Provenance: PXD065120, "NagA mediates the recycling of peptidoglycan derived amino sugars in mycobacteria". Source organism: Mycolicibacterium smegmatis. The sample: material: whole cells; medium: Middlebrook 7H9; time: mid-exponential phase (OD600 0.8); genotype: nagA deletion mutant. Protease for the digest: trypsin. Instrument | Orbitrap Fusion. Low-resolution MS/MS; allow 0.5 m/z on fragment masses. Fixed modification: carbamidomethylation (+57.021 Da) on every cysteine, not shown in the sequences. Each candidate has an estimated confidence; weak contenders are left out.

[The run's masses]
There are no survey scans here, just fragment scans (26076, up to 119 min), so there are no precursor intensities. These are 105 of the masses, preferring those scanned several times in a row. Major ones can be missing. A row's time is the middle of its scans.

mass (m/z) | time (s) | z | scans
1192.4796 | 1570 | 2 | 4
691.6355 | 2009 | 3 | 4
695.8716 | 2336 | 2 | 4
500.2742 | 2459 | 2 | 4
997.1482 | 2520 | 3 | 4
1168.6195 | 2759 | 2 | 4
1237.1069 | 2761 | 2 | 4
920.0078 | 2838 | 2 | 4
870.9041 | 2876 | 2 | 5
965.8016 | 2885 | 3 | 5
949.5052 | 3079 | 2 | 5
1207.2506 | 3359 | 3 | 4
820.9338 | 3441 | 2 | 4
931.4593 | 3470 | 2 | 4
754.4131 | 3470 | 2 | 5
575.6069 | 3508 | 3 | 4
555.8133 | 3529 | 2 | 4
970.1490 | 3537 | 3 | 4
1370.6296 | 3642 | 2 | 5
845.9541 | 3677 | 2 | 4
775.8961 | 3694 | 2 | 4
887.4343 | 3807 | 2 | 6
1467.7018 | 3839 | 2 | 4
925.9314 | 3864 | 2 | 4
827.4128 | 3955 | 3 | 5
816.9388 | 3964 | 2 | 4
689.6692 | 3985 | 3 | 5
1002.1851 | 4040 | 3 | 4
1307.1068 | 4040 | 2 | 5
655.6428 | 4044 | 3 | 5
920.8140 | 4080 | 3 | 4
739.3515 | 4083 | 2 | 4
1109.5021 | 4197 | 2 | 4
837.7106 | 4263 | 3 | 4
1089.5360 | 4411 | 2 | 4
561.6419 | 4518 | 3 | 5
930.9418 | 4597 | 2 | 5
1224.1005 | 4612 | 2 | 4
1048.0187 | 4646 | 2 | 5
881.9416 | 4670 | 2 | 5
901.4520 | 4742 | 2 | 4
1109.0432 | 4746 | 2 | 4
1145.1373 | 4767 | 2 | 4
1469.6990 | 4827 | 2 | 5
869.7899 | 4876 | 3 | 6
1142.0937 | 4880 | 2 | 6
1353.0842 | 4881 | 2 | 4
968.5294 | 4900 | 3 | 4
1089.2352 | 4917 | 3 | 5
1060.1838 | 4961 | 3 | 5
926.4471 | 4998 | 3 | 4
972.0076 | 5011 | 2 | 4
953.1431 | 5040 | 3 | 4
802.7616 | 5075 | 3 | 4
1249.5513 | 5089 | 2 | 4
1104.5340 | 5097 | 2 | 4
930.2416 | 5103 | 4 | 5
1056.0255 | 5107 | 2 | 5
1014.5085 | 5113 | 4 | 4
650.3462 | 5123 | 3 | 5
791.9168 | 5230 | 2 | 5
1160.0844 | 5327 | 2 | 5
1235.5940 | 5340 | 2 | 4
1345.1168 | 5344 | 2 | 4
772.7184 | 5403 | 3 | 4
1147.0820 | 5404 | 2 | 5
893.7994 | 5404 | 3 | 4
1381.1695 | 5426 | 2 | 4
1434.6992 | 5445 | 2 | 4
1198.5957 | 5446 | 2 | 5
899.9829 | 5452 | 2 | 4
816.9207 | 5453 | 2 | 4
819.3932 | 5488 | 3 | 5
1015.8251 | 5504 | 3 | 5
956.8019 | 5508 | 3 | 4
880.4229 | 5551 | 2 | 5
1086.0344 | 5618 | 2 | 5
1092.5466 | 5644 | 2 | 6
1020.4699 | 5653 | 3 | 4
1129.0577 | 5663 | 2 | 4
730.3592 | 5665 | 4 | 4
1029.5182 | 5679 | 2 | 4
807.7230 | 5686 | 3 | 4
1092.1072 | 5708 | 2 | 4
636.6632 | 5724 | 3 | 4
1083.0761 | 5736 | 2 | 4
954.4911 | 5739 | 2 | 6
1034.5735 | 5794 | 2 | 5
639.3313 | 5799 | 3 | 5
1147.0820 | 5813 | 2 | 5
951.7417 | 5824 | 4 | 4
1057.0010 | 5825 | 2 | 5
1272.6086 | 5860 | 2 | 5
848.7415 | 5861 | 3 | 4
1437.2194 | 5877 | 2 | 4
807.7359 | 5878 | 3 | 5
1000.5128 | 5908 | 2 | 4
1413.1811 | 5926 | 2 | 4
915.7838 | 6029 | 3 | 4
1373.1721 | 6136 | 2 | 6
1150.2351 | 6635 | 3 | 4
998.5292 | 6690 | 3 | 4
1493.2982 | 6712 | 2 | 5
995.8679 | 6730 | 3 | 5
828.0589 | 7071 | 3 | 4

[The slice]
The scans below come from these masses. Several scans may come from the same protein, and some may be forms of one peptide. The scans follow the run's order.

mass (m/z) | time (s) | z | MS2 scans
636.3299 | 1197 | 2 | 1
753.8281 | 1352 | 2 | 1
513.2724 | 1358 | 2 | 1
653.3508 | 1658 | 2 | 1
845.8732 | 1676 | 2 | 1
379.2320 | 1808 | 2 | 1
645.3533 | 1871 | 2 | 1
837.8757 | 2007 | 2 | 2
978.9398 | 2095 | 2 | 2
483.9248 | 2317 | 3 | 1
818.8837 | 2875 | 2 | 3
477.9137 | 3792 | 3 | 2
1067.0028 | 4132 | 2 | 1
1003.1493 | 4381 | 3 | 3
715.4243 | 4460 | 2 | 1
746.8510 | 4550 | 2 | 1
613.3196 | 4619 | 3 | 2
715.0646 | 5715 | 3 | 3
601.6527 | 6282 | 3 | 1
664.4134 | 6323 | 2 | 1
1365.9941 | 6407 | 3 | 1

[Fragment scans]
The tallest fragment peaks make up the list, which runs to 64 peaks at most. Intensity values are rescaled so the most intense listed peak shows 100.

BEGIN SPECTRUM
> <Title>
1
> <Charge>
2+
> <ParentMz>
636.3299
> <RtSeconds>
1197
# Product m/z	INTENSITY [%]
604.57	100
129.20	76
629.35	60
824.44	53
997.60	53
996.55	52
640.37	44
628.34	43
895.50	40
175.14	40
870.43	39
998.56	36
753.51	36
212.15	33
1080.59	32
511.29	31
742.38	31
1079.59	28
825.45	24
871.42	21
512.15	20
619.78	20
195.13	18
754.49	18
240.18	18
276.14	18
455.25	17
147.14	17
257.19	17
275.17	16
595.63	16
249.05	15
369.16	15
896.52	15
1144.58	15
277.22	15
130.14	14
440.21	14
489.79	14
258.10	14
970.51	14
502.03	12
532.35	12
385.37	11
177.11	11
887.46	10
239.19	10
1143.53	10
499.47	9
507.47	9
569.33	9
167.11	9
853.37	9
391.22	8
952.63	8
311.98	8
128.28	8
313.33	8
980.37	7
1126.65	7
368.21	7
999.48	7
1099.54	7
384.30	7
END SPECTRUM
Peak labels:
175.14	y1+ +R
369.16	y3+ +GH
440.21	y4+ +A
511.29	y5+ +A
640.37	y6+ +E
753.51	y7+ +L
824.44	y8+ +A
895.50	y9+ +A
996.55	y10+ +T
1143.53	y11+ +M(+15.99)
276.14	b2+ +KM(+15.99)
368.21	y7-H2O++
1126.65	y11-NH3+
1079.59	b11-H2O+
1080.59	b11-NH3+
754.49	y7+ M+1
825.45	y8+ M+1
896.52	y9+ M+1
Call: KM(+15.99)TAALEAAGHR
Conf.: confident
From: Prolyl oligopeptidase family protein (MSMEG_0899, A0QQW4)

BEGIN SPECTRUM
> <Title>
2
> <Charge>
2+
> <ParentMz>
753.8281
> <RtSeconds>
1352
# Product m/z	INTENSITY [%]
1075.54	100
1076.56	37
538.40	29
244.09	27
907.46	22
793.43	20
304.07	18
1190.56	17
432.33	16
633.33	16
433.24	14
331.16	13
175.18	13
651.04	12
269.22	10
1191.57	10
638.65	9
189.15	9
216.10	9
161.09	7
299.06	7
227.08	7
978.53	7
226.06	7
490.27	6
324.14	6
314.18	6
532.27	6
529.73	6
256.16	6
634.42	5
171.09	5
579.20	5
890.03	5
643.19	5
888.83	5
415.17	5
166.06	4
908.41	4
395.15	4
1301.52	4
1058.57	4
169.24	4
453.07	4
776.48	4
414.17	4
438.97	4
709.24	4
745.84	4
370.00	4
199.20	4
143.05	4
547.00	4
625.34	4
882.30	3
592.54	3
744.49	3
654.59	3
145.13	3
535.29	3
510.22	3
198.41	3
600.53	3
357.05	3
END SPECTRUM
Peak labels:
175.18	y1+ +R
304.07	y2+ +E
433.24	y3+ +E
532.27	y4+ +V
633.33	y5+ +T
793.43	y6+ +C
907.46	y7+ +N
978.53	y8+ +A
1075.54	y9+ +P
538.40	y9++
1190.56	y10+ +D
189.15	b2+ +TS
432.33	b4+ +QD
1058.57	y9-NH3+
1301.52	y11-NH3+
651.04	y11-H2O++
171.09	b2-H2O+
414.17	b4-H2O+
415.17	b4-NH3+
161.09	a2+
634.42	y5+ M+1
908.41	y7+ M+1
1076.56	y9+ M+1
1191.57	y10+ M+1
Call: TSQDPANCTVEER
Conf.: confident
From: Anti-sigma factor antagonist (MSMEG_6127, A0R5B0)

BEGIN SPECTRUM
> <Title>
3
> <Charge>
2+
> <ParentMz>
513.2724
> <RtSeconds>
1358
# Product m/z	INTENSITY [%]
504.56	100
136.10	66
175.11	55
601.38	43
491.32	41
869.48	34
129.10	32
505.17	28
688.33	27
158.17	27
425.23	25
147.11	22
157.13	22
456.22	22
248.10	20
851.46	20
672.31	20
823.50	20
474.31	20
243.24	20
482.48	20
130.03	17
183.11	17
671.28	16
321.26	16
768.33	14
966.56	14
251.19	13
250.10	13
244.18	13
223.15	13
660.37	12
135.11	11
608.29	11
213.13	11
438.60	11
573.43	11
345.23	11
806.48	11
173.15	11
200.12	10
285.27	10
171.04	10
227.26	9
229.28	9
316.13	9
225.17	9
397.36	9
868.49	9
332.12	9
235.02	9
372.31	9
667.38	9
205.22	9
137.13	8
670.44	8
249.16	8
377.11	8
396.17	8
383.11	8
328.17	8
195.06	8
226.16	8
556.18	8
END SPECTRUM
Peak labels:
175.11	y1+ +R
425.23	y3+ +SY
667.38	y5+ +LE
768.33	y6+ +T
869.48	y7+ +T
601.38	b5+
688.33	b6+ +S
851.46	b7+ +Y
157.13	y1-H2O+
670.44	b6-H2O+
129.10	a1+
823.50	a7+
504.56	precursor-H2O++
136.10	imm. Y
Call: RTTLESYR
Conf.: confident
From: Prolyl oligopeptidase family protein (MSMEG_0899, A0QQW4)

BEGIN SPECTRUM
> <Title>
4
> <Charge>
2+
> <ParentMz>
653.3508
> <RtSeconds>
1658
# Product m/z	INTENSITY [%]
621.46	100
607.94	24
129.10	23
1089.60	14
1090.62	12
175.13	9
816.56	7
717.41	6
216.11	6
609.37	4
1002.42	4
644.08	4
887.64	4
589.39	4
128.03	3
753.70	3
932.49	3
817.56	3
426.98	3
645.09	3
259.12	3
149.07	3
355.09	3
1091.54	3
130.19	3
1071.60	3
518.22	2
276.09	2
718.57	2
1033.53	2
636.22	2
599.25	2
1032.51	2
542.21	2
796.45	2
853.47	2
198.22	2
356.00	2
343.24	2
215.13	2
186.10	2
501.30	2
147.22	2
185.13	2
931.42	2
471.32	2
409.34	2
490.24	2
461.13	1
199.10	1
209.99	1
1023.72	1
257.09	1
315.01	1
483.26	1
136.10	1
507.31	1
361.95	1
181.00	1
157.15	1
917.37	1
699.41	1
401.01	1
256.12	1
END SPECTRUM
Peak labels:
175.13	y1+ +R
816.56	y7+
887.64	y8+ +A
259.12	y2-NH3+
817.56	y7+ M+1
Call: M(+15.99)RDAVQTVITR
Conf.: probable
From: Non-ribosomal peptide synthetase (mps1, Q3L892)

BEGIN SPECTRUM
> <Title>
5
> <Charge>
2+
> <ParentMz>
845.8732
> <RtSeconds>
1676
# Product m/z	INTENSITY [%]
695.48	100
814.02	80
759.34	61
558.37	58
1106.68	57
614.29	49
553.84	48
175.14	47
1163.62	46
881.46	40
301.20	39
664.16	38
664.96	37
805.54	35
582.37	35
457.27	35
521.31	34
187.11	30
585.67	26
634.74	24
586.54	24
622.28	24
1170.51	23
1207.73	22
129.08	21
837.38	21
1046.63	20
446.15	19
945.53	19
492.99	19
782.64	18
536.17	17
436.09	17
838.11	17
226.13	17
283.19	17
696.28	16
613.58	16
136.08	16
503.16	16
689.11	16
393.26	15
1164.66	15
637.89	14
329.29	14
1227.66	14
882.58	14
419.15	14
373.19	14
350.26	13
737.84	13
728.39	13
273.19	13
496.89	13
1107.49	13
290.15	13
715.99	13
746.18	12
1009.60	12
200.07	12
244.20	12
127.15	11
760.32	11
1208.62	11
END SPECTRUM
Peak labels:
175.14	y1+ +R
393.26	y3+ +AM(+15.99)
521.31	y4+ +Q
622.28	y5+ +T
759.34	y6+ +H
945.53	y7+ +W
1227.66	y10+ +GPQ
614.29	y10++
301.20	b4+
746.18	b8+
283.19	b4-H2O+
446.15	b5-H2O+
503.16	b6-H2O+
728.39	b8-H2O+
273.19	a4+
1170.51	b11+ or y9+
136.08	imm. Y
760.32	y6+ M+1
Call: GGGEYGPQWHTQAM(+15.99)R
Conf.: confident
From: Prolyl oligopeptidase family protein (MSMEG_0899, A0QQW4)

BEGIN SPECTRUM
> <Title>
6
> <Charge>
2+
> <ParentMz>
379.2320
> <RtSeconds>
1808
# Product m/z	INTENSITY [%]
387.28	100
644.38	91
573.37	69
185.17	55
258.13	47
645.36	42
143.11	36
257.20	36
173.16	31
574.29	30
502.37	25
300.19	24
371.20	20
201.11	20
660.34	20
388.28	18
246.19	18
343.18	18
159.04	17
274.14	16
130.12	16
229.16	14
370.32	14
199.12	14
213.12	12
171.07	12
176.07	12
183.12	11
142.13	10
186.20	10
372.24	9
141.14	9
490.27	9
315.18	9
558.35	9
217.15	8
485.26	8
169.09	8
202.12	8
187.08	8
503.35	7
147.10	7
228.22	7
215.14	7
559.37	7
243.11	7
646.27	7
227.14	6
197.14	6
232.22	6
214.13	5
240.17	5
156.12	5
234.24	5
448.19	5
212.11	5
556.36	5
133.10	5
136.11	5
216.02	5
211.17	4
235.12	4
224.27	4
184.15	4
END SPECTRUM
Peak labels:
274.14	y2+ +VR
387.28	y3+ +I
502.37	y4+ +D
573.37	y5+ +A
644.38	y6+ +A
185.17	b2+ +IA
371.20	b4+ +AD
257.20	y2-NH3+
485.26	y4-NH3+
556.36	y5-NH3+
228.22	a3+
343.18	a4+
370.32	precursor-H2O++
388.28	y3+ M+1
503.35	y4+ M+1
574.29	y5+ M+1
645.36	y6+ M+1
Call: IAADIVR
Conf.: possible
Alternatives: IAADLVR, possible
These differ only by I and L, which have the same mass.
From: Prolyl oligopeptidase family protein (MSMEG_0899, A0QQW4)

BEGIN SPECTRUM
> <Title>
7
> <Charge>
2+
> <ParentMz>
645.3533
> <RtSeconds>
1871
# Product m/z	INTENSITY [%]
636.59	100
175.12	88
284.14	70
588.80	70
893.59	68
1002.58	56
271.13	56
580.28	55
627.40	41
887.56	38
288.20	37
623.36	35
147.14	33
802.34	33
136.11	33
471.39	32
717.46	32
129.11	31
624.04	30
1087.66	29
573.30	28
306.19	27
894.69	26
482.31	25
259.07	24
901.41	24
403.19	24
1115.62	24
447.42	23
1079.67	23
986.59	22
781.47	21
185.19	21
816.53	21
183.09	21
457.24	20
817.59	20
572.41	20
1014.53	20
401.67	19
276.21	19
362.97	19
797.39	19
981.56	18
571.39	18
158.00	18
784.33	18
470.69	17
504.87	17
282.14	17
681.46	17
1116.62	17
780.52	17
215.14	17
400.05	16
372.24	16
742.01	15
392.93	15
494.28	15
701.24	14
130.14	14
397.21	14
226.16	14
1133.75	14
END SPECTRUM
Against scan 4, the neutral mass is about 16.00 Da lighter. The peaks in common include that scan's y1+, y7+ and y8+.
Peak labels:
175.12	y1+ +R
276.21	y2+ +T
717.46	y6+
816.53	y7+ +V
887.56	y8+ +A
1002.58	y9+ +D
580.28	y10++ +R
288.20	b2+ +MR
403.19	b3+ +D
573.30	b5+ +AV
701.24	b6+ +Q
802.34	b7+ +T
901.41	b8+ +V
1014.53	b9+ +I
1115.62	b10+ +T
372.24	y3-NH3+
271.13	b2-NH3+
457.24	b4-NH3+
784.33	b7-H2O+
986.59	a9+
1087.66	a10+
636.59	precursor-H2O++
1116.62	b10+ M+1
Call: MRDAVQTVITR
Conf.: confident
From: Non-ribosomal peptide synthetase (mps1, Q3L892)

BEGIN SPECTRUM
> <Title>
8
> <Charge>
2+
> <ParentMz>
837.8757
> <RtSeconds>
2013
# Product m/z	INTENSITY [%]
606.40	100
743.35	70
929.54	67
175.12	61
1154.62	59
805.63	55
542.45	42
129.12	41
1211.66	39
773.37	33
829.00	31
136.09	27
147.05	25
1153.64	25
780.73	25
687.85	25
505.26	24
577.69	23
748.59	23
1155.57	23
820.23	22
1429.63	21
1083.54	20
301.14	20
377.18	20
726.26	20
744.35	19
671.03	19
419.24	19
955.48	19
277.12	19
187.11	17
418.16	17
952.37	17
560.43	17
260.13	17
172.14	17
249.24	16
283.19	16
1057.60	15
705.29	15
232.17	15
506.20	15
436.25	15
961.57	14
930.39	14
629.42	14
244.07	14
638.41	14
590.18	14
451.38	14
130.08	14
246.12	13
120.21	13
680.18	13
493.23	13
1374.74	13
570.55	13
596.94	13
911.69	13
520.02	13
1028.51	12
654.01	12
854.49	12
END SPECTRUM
Against scan 5, this peptide measures about 15.99 Da lighter. The peaks in common include scan 5's b4+ and y1+. Moved by the same mass: that scan's y3+ to 377.18, y4+ to 505.26, y5+ to 606.40, y6+ to 743.35, y7+ to 929.54.
Peak labels:
175.12	y1+ +R
377.18	y3+ +AM
505.26	y4+ +Q
606.40	y5+ +T
743.35	y6+ +H
929.54	y7+ +W
1057.60	y8+ +Q
1154.62	y9+ +P
1211.66	y10+ +G
1374.74	y11+ +Y
687.85	y11++
172.14	b3+ +GGG
301.14	b4+ +E
726.26	y6-NH3+
283.19	b4-H2O+
436.25	a5+
493.23	a6+
829.00	precursor-H2O++
136.09	imm. Y
744.35	y6+ M+1
930.39	y7+ M+1
1155.57	y9+ M+1
Call: GGGEYGPQWHTQAMR
Conf.: confident
From: Prolyl oligopeptidase family protein (MSMEG_0899, A0QQW4)

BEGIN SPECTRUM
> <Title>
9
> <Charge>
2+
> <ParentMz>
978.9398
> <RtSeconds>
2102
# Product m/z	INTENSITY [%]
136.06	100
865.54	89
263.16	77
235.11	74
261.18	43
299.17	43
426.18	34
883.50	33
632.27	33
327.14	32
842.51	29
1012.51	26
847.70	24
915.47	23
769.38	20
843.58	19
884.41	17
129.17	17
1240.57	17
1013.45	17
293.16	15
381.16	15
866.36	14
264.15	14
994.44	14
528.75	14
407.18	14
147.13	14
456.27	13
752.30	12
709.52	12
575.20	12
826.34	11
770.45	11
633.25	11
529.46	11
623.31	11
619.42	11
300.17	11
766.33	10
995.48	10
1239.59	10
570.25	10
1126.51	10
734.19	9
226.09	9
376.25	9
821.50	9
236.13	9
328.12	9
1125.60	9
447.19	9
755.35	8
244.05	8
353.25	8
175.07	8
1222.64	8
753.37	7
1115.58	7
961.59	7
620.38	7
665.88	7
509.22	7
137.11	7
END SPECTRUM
Peak labels:
147.13	y1+ +K
261.18	y2+ +N
376.25	y3+ +D
447.19	y4+ +A
575.20	y6+ +GA
632.27	y7+ +G
769.38	y8+ +H
826.34	y9+ +G
883.50	y10+ +G
1012.51	y11+ +E
1125.60	y12+ +I
1239.59	y13+ +N
766.33	y15++ +YE
263.16	b2+ +VY
426.18	b3+ +Y
129.17	y1-H2O+
244.05	y2-NH3+
752.30	y8-NH3+
994.44	y11-H2O+
1222.64	y13-NH3+
235.11	a2+
136.06	imm. Y
633.25	y7+ M+1
753.37	y8-NH3+ M+1
770.45	y8+ M+1
884.41	y10+ M+1
1013.45	y11+ M+1
Call: VYYYENIEGGHGGAADNK
Conf.: confident
From: Prolyl oligopeptidase family protein (MSMEG_0899, A0QQW4)

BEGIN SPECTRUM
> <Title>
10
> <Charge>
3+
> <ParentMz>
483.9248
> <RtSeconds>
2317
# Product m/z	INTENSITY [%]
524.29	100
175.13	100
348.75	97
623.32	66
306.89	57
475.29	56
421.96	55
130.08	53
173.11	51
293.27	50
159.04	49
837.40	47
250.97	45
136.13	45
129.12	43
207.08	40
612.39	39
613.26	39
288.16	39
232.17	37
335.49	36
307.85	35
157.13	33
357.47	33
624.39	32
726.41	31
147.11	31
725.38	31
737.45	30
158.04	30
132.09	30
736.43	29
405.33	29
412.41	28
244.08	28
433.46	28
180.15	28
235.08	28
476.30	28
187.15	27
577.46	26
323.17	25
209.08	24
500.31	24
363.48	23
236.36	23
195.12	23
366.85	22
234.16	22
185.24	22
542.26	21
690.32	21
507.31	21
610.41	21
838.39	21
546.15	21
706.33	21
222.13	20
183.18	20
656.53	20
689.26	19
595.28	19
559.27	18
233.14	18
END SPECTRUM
Peak labels:
175.13	y1+ +R
524.29	y4+ +SFD
623.32	y5+ +V
736.43	y6+ +L
837.40	y7+ +T
235.08	b2+ +HP
222.13	b4++ +AH
500.31	b5+ +G
157.13	y1-H2O+
288.16	b3-H2O+
595.28	b6-H2O+
405.33	b8-H2O++
207.08	a2+
507.31	b10++ or y4-NH3+
624.39	y5+ M+1
838.39	y7+ M+1
Call: HPAHGLTLVSFDR
Conf.: confident
From: DNA 3'-5' helicase (MSMEG_5706, A0R451)

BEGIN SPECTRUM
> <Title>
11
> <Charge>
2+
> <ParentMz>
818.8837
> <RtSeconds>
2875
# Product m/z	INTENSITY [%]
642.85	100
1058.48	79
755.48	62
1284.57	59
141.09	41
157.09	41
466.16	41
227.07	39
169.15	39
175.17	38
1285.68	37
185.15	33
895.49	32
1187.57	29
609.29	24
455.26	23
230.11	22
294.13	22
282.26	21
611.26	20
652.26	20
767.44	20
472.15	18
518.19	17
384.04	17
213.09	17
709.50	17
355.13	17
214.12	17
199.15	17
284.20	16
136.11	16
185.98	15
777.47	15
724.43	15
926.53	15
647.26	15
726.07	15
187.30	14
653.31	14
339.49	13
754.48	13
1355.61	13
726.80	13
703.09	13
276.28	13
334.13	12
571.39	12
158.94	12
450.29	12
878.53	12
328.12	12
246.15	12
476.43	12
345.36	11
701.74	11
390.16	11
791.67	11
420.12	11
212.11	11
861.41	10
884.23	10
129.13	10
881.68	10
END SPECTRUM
Peak labels:
175.17	y1+ +R
466.16	y3+ +QY
652.26	y5+ +AD
767.44	y6+ +D
895.49	y7+ +Q
1058.48	y8+ +Y
1187.57	y9+ +E
1284.57	y10+ +P
642.85	y10++
1355.61	y11+ +A
726.80	y12++ +P
185.15	b2+ +AL
282.26	b3+ +P
450.29	b5+ +AP
724.43	b7-H2O+
157.09	a2+
136.11	imm. Y
1285.68	y10+ M+1
Call: ALPAPEYQDADQYR
Conf.: confident
From: Non-ribosomal peptide synthetase (mps1, Q3L892)

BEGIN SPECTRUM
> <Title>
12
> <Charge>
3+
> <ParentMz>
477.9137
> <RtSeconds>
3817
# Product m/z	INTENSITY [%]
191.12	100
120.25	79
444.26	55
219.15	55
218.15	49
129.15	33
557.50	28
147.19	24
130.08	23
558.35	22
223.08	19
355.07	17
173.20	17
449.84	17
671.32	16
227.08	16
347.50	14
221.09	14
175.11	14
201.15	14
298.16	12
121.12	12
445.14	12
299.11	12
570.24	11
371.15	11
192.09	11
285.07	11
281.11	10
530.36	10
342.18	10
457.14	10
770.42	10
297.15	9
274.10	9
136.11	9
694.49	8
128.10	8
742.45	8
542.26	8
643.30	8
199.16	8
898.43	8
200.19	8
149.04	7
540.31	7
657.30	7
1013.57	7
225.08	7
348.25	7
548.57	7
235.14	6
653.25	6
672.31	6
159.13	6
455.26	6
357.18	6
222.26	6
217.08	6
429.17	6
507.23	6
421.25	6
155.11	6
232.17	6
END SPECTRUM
Peak labels:
147.19	y1+ +K
218.15	y2+ +A
444.26	y4+ +PE
557.50	y5+ +L
694.49	y6+ +H
421.25	y7++ +F
898.43	y8+ +G
449.84	y8++
1013.57	y9+ +D
507.23	y9++
219.15	b2+ +AF
643.30	b12++
129.15	y1-H2O+
540.31	y5-NH3+
191.12	a2+
201.15	b2-H2O+ or y2-NH3+
120.25	imm. F
445.14	y4+ M+1
Call: AFVTDGFHLPEAK
Conf.: confident
From: Prolyl oligopeptidase family protein (MSMEG_0899, A0QQW4)

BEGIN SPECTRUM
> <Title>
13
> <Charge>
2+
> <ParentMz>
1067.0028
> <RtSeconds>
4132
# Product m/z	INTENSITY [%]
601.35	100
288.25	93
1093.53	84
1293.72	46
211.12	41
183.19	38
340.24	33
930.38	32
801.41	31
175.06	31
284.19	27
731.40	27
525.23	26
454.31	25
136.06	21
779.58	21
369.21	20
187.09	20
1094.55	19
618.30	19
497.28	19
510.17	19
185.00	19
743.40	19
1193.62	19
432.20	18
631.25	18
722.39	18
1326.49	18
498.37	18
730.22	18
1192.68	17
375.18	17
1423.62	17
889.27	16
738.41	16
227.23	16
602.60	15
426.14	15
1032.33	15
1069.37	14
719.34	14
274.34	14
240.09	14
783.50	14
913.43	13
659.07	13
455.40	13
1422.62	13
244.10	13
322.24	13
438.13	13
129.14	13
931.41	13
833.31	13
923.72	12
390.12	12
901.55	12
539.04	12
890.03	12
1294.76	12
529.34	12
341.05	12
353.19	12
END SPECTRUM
Peak labels:
175.06	y1+ +R
288.25	y2+ +I
601.35	y5+ +PTD
801.41	y7+ +AE
930.38	y8+ +E
1093.53	y9+ +Y
1192.68	y10+ +V
1293.72	y11+ +T
1422.62	y12+ +E
187.09	b2+ +GE
284.19	b3+ +P
783.50	y7-H2O+
369.21	a4+
913.43	y8-NH3+ or a9+
136.06	imm. Y
931.41	y8+ M+1
1094.55	y9+ M+1
1294.76	y11+ M+1
Call: GEPLENAETVYEAEPTDIR
Conf.: confident
From: Prolyl oligopeptidase family protein (MSMEG_0899, A0QQW4)

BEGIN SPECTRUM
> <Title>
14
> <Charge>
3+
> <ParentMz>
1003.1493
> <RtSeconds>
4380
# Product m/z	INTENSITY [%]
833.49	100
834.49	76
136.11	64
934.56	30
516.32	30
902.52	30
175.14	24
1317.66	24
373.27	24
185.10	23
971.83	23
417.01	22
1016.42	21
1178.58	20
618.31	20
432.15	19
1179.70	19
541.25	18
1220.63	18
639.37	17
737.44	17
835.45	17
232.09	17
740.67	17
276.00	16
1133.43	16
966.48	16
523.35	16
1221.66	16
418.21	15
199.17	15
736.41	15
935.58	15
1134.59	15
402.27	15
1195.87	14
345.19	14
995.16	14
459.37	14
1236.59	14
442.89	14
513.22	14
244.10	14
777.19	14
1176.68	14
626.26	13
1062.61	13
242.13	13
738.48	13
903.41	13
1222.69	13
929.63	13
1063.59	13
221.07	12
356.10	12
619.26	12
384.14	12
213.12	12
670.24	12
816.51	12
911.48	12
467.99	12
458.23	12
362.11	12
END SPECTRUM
Peak labels:
175.14	y1+ +R
232.09	y2+ +G
402.27	y4+ +GI
459.37	y5+ +G
516.32	y6+ +G
736.41	y8+ +GY
833.49	y9+ +P
934.56	y10+ +T
467.99	y10++
1062.61	y11+ +Q
1220.63	y13+ +SA
777.19	y16++ +GFQ
244.10	b2+ +RS
373.27	b3+ +E
541.25	b5+ +PA
902.52	b8+ +PTY
1178.58	b10+ +LY
618.31	b11++ +G
345.19	y3+ or a3+
136.11	imm. Y
903.41	b8+ M+1
935.58	y10+ M+1
1221.66	y13+ M+1
Call: RSEPAPTYLYGYGGFQSAQTPGYGGGIGR
Conf.: confident
From: Prolyl oligopeptidase family protein (MSMEG_0899, A0QQW4)

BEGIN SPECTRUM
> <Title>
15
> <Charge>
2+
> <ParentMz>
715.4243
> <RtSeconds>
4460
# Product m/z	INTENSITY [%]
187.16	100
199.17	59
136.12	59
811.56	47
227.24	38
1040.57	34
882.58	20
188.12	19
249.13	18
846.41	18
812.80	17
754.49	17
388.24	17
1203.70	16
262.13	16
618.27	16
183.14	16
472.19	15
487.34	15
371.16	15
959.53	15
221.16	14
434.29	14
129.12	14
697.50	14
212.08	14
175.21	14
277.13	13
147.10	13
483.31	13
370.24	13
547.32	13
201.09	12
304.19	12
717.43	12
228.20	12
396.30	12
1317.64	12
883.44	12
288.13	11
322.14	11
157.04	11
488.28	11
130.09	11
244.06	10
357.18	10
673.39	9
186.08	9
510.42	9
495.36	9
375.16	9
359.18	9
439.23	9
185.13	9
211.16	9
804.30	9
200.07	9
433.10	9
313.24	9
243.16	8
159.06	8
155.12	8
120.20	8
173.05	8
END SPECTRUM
Peak labels:
147.10	y1+ +K
388.24	y3+ +QL
487.34	y4+ +V
697.50	y6+ +PL
754.49	y7+ +G
811.56	y8+ +G
882.58	y9+ +A
1040.57	y11+ +GT
1203.70	y12+ +Y
227.24	b2+ +LL
129.12	y1-H2O+
243.16	y2-NH3+
370.24	y3-H2O+
199.17	a2+
136.12	imm. Y
883.44	y9+ M+1
Call: LLYGTAGGPLVQLK
Conf.: confident
From: Prolyl oligopeptidase family protein (MSMEG_0899, A0QQW4)

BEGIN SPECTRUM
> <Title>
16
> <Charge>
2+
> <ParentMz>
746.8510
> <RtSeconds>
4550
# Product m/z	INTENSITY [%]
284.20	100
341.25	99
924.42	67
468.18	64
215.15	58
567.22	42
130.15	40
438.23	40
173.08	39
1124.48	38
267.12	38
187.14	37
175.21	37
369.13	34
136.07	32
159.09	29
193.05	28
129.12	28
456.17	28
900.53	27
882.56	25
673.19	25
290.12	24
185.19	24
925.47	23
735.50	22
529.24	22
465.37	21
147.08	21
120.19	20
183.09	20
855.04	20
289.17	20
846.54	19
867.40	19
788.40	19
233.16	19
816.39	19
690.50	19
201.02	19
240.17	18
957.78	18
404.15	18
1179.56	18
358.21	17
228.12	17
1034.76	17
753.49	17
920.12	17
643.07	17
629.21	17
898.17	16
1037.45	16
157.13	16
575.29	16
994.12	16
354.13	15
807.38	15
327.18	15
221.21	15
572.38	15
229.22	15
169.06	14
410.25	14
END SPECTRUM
Peak labels:
175.21	y1+ +R
690.50	y12++
201.02	b2+ +LS
575.29	b5+ +GWM
157.13	y1-H2O+
183.09	b2-H2O+
240.17	b3-H2O+
173.08	a2+
159.09	imm. W
Call: LSGWMHAHPGM(+15.99)PR
Conf.: possible
Alternatives: LSGWM(+15.99)HAHPGMPR, unlikely
Too few site-determining ions to place the modification firmly.
From: Non-ribosomal peptide synthetase (mps1, Q3L892)

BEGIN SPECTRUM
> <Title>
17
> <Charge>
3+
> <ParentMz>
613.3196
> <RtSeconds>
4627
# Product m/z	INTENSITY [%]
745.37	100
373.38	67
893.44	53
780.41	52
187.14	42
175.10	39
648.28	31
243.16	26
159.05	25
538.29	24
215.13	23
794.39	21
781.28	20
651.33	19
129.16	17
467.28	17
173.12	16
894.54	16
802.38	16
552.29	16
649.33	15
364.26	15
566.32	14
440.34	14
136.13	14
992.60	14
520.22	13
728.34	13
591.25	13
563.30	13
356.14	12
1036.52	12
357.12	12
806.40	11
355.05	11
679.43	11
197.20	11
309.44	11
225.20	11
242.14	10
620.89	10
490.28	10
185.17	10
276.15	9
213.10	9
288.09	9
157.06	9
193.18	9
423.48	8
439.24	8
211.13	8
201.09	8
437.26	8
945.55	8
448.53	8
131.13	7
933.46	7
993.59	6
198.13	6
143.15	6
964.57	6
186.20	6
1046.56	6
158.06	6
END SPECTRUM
Peak labels:
175.10	y1+ +R
490.28	y3+ +WE
591.25	y4+ +T
648.28	y5+ +G
745.37	y6+ +P
373.38	y6++
945.55	y8+ +VT
215.13	b2+ +DV
201.09	b4++ +VS
538.29	b5+ +H
651.33	b6+ +I
780.41	b7+ +E
893.44	b8+ +I
992.60	b9+ +V
157.06	y1-H2O+
728.34	y6-NH3+
520.22	b5-H2O+
187.14	a2+
964.57	a9+
159.05	imm. W
649.33	y5+ M+1
781.28	b7+ M+1
894.54	b8+ M+1
993.59	b9+ M+1
Call: DVVSHIEIVTPGTWER
Conf.: confident
From: Prolyl oligopeptidase family protein (MSMEG_0899, A0QQW4)

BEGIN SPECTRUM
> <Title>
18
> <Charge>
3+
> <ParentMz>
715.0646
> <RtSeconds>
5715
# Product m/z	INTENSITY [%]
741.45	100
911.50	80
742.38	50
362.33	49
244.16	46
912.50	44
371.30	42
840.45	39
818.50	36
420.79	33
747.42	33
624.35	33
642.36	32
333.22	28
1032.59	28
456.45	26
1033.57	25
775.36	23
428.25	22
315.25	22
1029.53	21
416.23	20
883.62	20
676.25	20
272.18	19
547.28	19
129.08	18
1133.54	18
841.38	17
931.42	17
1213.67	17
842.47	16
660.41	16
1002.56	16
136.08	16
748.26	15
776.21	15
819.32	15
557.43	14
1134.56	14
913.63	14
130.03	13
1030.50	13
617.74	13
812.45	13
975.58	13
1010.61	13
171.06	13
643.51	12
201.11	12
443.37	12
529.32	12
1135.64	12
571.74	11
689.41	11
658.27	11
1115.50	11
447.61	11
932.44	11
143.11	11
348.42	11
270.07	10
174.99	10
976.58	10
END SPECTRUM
Peak labels:
244.16	y2+ +PK
315.25	y3+ +A
416.23	y4+ +T
529.32	y5+ +L
660.41	y6+ +M
775.36	y7+ +D
975.58	y9+ +TV
1032.59	y10+ +G
1133.54	y11+ +T
428.25	b4+
642.36	b6+ +IT
741.45	b7+ +V
371.30	b7++
840.45	b8+ +V
420.79	b8++
911.50	b9+ +A
456.45	b9++
1010.61	b10+ +V
624.35	b6-H2O+
547.28	b11-H2O++
812.45	a8+
129.08	a1+ or y1-H2O+
643.51	b6+ M+1
776.21	y7+ M+1
841.38	b8+ M+1
912.50	b9+ M+1
1134.56	y11+ M+1
Call: RVGDITVVAVTGTVDMLTAPK
Conf.: confident
From: Anti-sigma factor antagonist (MSMEG_6127, A0R5B0)

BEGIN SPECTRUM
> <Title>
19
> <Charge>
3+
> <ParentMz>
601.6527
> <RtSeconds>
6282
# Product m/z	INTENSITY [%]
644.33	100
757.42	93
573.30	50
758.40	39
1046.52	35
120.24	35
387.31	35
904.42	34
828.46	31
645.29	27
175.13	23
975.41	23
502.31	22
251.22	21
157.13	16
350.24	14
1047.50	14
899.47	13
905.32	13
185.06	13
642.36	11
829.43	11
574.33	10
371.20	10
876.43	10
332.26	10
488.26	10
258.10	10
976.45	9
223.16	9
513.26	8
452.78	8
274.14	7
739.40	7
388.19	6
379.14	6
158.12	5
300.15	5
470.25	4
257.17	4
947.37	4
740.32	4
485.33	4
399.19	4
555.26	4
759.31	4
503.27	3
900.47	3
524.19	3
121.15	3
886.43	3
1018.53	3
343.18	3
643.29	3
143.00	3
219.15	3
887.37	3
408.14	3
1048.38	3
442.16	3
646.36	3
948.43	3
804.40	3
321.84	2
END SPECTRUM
Peak labels:
175.13	y1+ +R
274.14	y2+ +V
387.31	y3+ +L
502.31	y4+ +D
573.30	y5+ +A
644.33	y6+ +A
757.42	y7+ +I
828.46	y8+ +A
899.47	y9+ +A
251.22	b2+ +HL
350.24	b3+ +V
513.26	b4+ +Y
642.36	b5+ +E
321.84	b5++
904.42	b7+ +DF
452.78	b7++
975.41	b8+ +A
488.26	b8++
157.13	y1-H2O+
555.26	y5-H2O+
332.26	b3-H2O+
886.43	b7-H2O+
223.16	a2+
876.43	a7+
1046.52	b9+ or y10+
120.24	imm. F
388.19	y3+ M+1
503.27	y4+ M+1
574.33	y5+ M+1
643.29	b5+ M+1
645.29	y6+ M+1
758.40	y7+ M+1
829.43	y8+ M+1
900.47	y9+ M+1
905.32	b7+ M+1
976.45	b8+ M+1
Call: HLVYEDFAAIAADLVR
Conf.: confident
From: Prolyl oligopeptidase family protein (MSMEG_0899, A0QQW4)

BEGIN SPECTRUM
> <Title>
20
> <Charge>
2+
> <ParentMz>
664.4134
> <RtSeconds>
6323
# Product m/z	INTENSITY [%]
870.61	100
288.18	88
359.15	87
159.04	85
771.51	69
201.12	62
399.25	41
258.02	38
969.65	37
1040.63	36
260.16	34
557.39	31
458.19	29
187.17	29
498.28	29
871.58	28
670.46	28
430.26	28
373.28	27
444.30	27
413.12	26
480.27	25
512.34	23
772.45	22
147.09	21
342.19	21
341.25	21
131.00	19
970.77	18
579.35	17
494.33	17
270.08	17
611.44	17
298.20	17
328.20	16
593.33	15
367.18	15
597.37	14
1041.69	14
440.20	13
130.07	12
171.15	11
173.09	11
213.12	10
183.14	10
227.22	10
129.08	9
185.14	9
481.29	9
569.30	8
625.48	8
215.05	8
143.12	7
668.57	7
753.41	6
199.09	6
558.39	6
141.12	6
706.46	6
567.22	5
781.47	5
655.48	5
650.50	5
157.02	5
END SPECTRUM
Peak labels:
147.09	y1+ +K
260.16	y2+ +L
373.28	y3+ +I
444.30	y4+ +A
557.39	y5+ +L
670.46	y6+ +I
771.51	y7+ +T
870.61	y8+ +V
969.65	y9+ +V
1040.63	y10+ +A
159.04	b2+ +TG
288.18	b3+ +E
359.15	b4+ +A
458.19	b5+ +V
129.08	y1-H2O+
130.07	y1-NH3+
141.12	b2-H2O+
270.08	b3-H2O+
440.20	b5-H2O+
131.00	a2+
430.26	a5+
655.48	precursor-H2O++
558.39	y5+ M+1
772.45	y7+ M+1
871.58	y8+ M+1
970.77	y9+ M+1
1041.69	y10+ M+1
Call: TGEAVVTILAILK
Conf.: confident
From: Non-ribosomal peptide synthetase (mps1, Q3L892)

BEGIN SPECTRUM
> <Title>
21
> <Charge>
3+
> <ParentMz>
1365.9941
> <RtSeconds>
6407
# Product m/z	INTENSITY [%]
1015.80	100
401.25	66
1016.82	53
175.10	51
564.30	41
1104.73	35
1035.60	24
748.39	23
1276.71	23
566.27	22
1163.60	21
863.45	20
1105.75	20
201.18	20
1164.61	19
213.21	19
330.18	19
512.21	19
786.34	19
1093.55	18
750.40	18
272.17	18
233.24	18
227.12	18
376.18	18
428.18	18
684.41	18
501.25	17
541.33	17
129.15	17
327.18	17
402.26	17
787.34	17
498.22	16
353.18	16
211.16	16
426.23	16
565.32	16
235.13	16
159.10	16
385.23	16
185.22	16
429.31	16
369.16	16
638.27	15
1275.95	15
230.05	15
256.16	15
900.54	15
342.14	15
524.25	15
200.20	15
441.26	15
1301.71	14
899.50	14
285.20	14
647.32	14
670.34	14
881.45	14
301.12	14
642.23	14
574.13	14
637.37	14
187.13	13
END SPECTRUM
Peak labels:
175.10	y1+ +R
401.25	y3+ +PE
201.18	y3++
564.30	y4+ +Y
748.39	y6+ +AL
863.45	y7+ +D
1035.60	y9+ +TA
1163.60	y10+ +Q
1276.71	y11+ +L
185.22	b2+ +SP
750.40	b7+
881.45	b8+ +M
441.26	b8++
1093.55	b10+ +LV
647.32	b12++ +AE
524.25	b5-H2O+
402.26	y3+ M+1
565.32	y4+ M+1
Call: SPEDLHAMLVAEQVSM(+15.99)LSQTPSAFYALQTADALYPER
Conf.: probable
From: Non-ribosomal peptide synthetase (mps1, Q3L892)

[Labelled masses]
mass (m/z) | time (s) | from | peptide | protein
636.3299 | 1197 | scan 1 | KM(+15.99)TAALEAAGHR | Prolyl oligopeptidase family protein (A0QQW4)
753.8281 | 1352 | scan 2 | TSQDPANCTVEER | Anti-sigma factor antagonist (A0R5B0)
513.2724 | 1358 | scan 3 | RTTLESYR | Prolyl oligopeptidase family protein (A0QQW4)
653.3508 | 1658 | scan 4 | M(+15.99)RDAVQTVITR | mps1
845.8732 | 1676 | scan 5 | GGGEYGPQWHTQAM(+15.99)R | Prolyl oligopeptidase family protein (A0QQW4)
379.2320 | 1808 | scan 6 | IAADIVR (I or L uncertain) | Prolyl oligopeptidase family protein (A0QQW4)
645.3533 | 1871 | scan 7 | MRDAVQTVITR | mps1
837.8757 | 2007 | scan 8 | GGGEYGPQWHTQAMR | Prolyl oligopeptidase family protein (A0QQW4)
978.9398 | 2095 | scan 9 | VYYYENIEGGHGGAADNK | Prolyl oligopeptidase family protein (A0QQW4)
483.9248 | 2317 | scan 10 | HPAHGLTLVSFDR | DNA 3'-5' helicase (A0R451)
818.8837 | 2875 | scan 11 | ALPAPEYQDADQYR | mps1
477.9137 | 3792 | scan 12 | AFVTDGFHLPEAK | Prolyl oligopeptidase family protein (A0QQW4)
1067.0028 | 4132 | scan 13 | GEPLENAETVYEAEPTDIR | Prolyl oligopeptidase family protein (A0QQW4)
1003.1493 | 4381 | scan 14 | RSEPAPTYLYGYGGFQSAQTPGYGGGIGR | Prolyl oligopeptidase family protein (A0QQW4)
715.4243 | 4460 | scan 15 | LLYGTAGGPLVQLK | Prolyl oligopeptidase family protein (A0QQW4)
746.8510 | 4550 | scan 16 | LSGWMHAHPGM(+15.99)PR (site uncertain) | mps1
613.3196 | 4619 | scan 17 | DVVSHIEIVTPGTWER | Prolyl oligopeptidase family protein (A0QQW4)
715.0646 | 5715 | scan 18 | RVGDITVVAVTGTVDMLTAPK | Anti-sigma factor antagonist (A0R5B0)
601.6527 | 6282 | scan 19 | HLVYEDFAAIAADLVR | Prolyl oligopeptidase family protein (A0QQW4)
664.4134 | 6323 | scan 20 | TGEAVVTILAILK | mps1
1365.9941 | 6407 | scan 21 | SPEDLHAMLVAEQVSM(+15.99)LSQTPSAFYALQTADALYPER | mps1

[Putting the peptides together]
- Scans 1, 3, 5, 6, 8, 9, 12, 13, 14, 15, 17 and 19: 11 peptides of Prolyl oligopeptidase family protein (MSMEG_0899, A0QQW4). These scans cover residues 83-90, 151-163, 200-218, 335-350, 387-400, 434-462, 478-492, 496-511 and 619-648 of its 671 residues.
- Scans 2 and 18: 2 peptides of Anti-sigma factor antagonist (MSMEG_6127, A0R5B0). These scans cover residues 2-35 of its 119 residues.
- Scans 4, 7, 11, 16, 20 and 21: 5 peptides of Non-ribosomal peptide synthetase (mps1, Q3L892). These scans cover residues 2016-2028, 2173-2209, 2230-2242, 2446-2459 and 3061-3071 of its 3431 residues.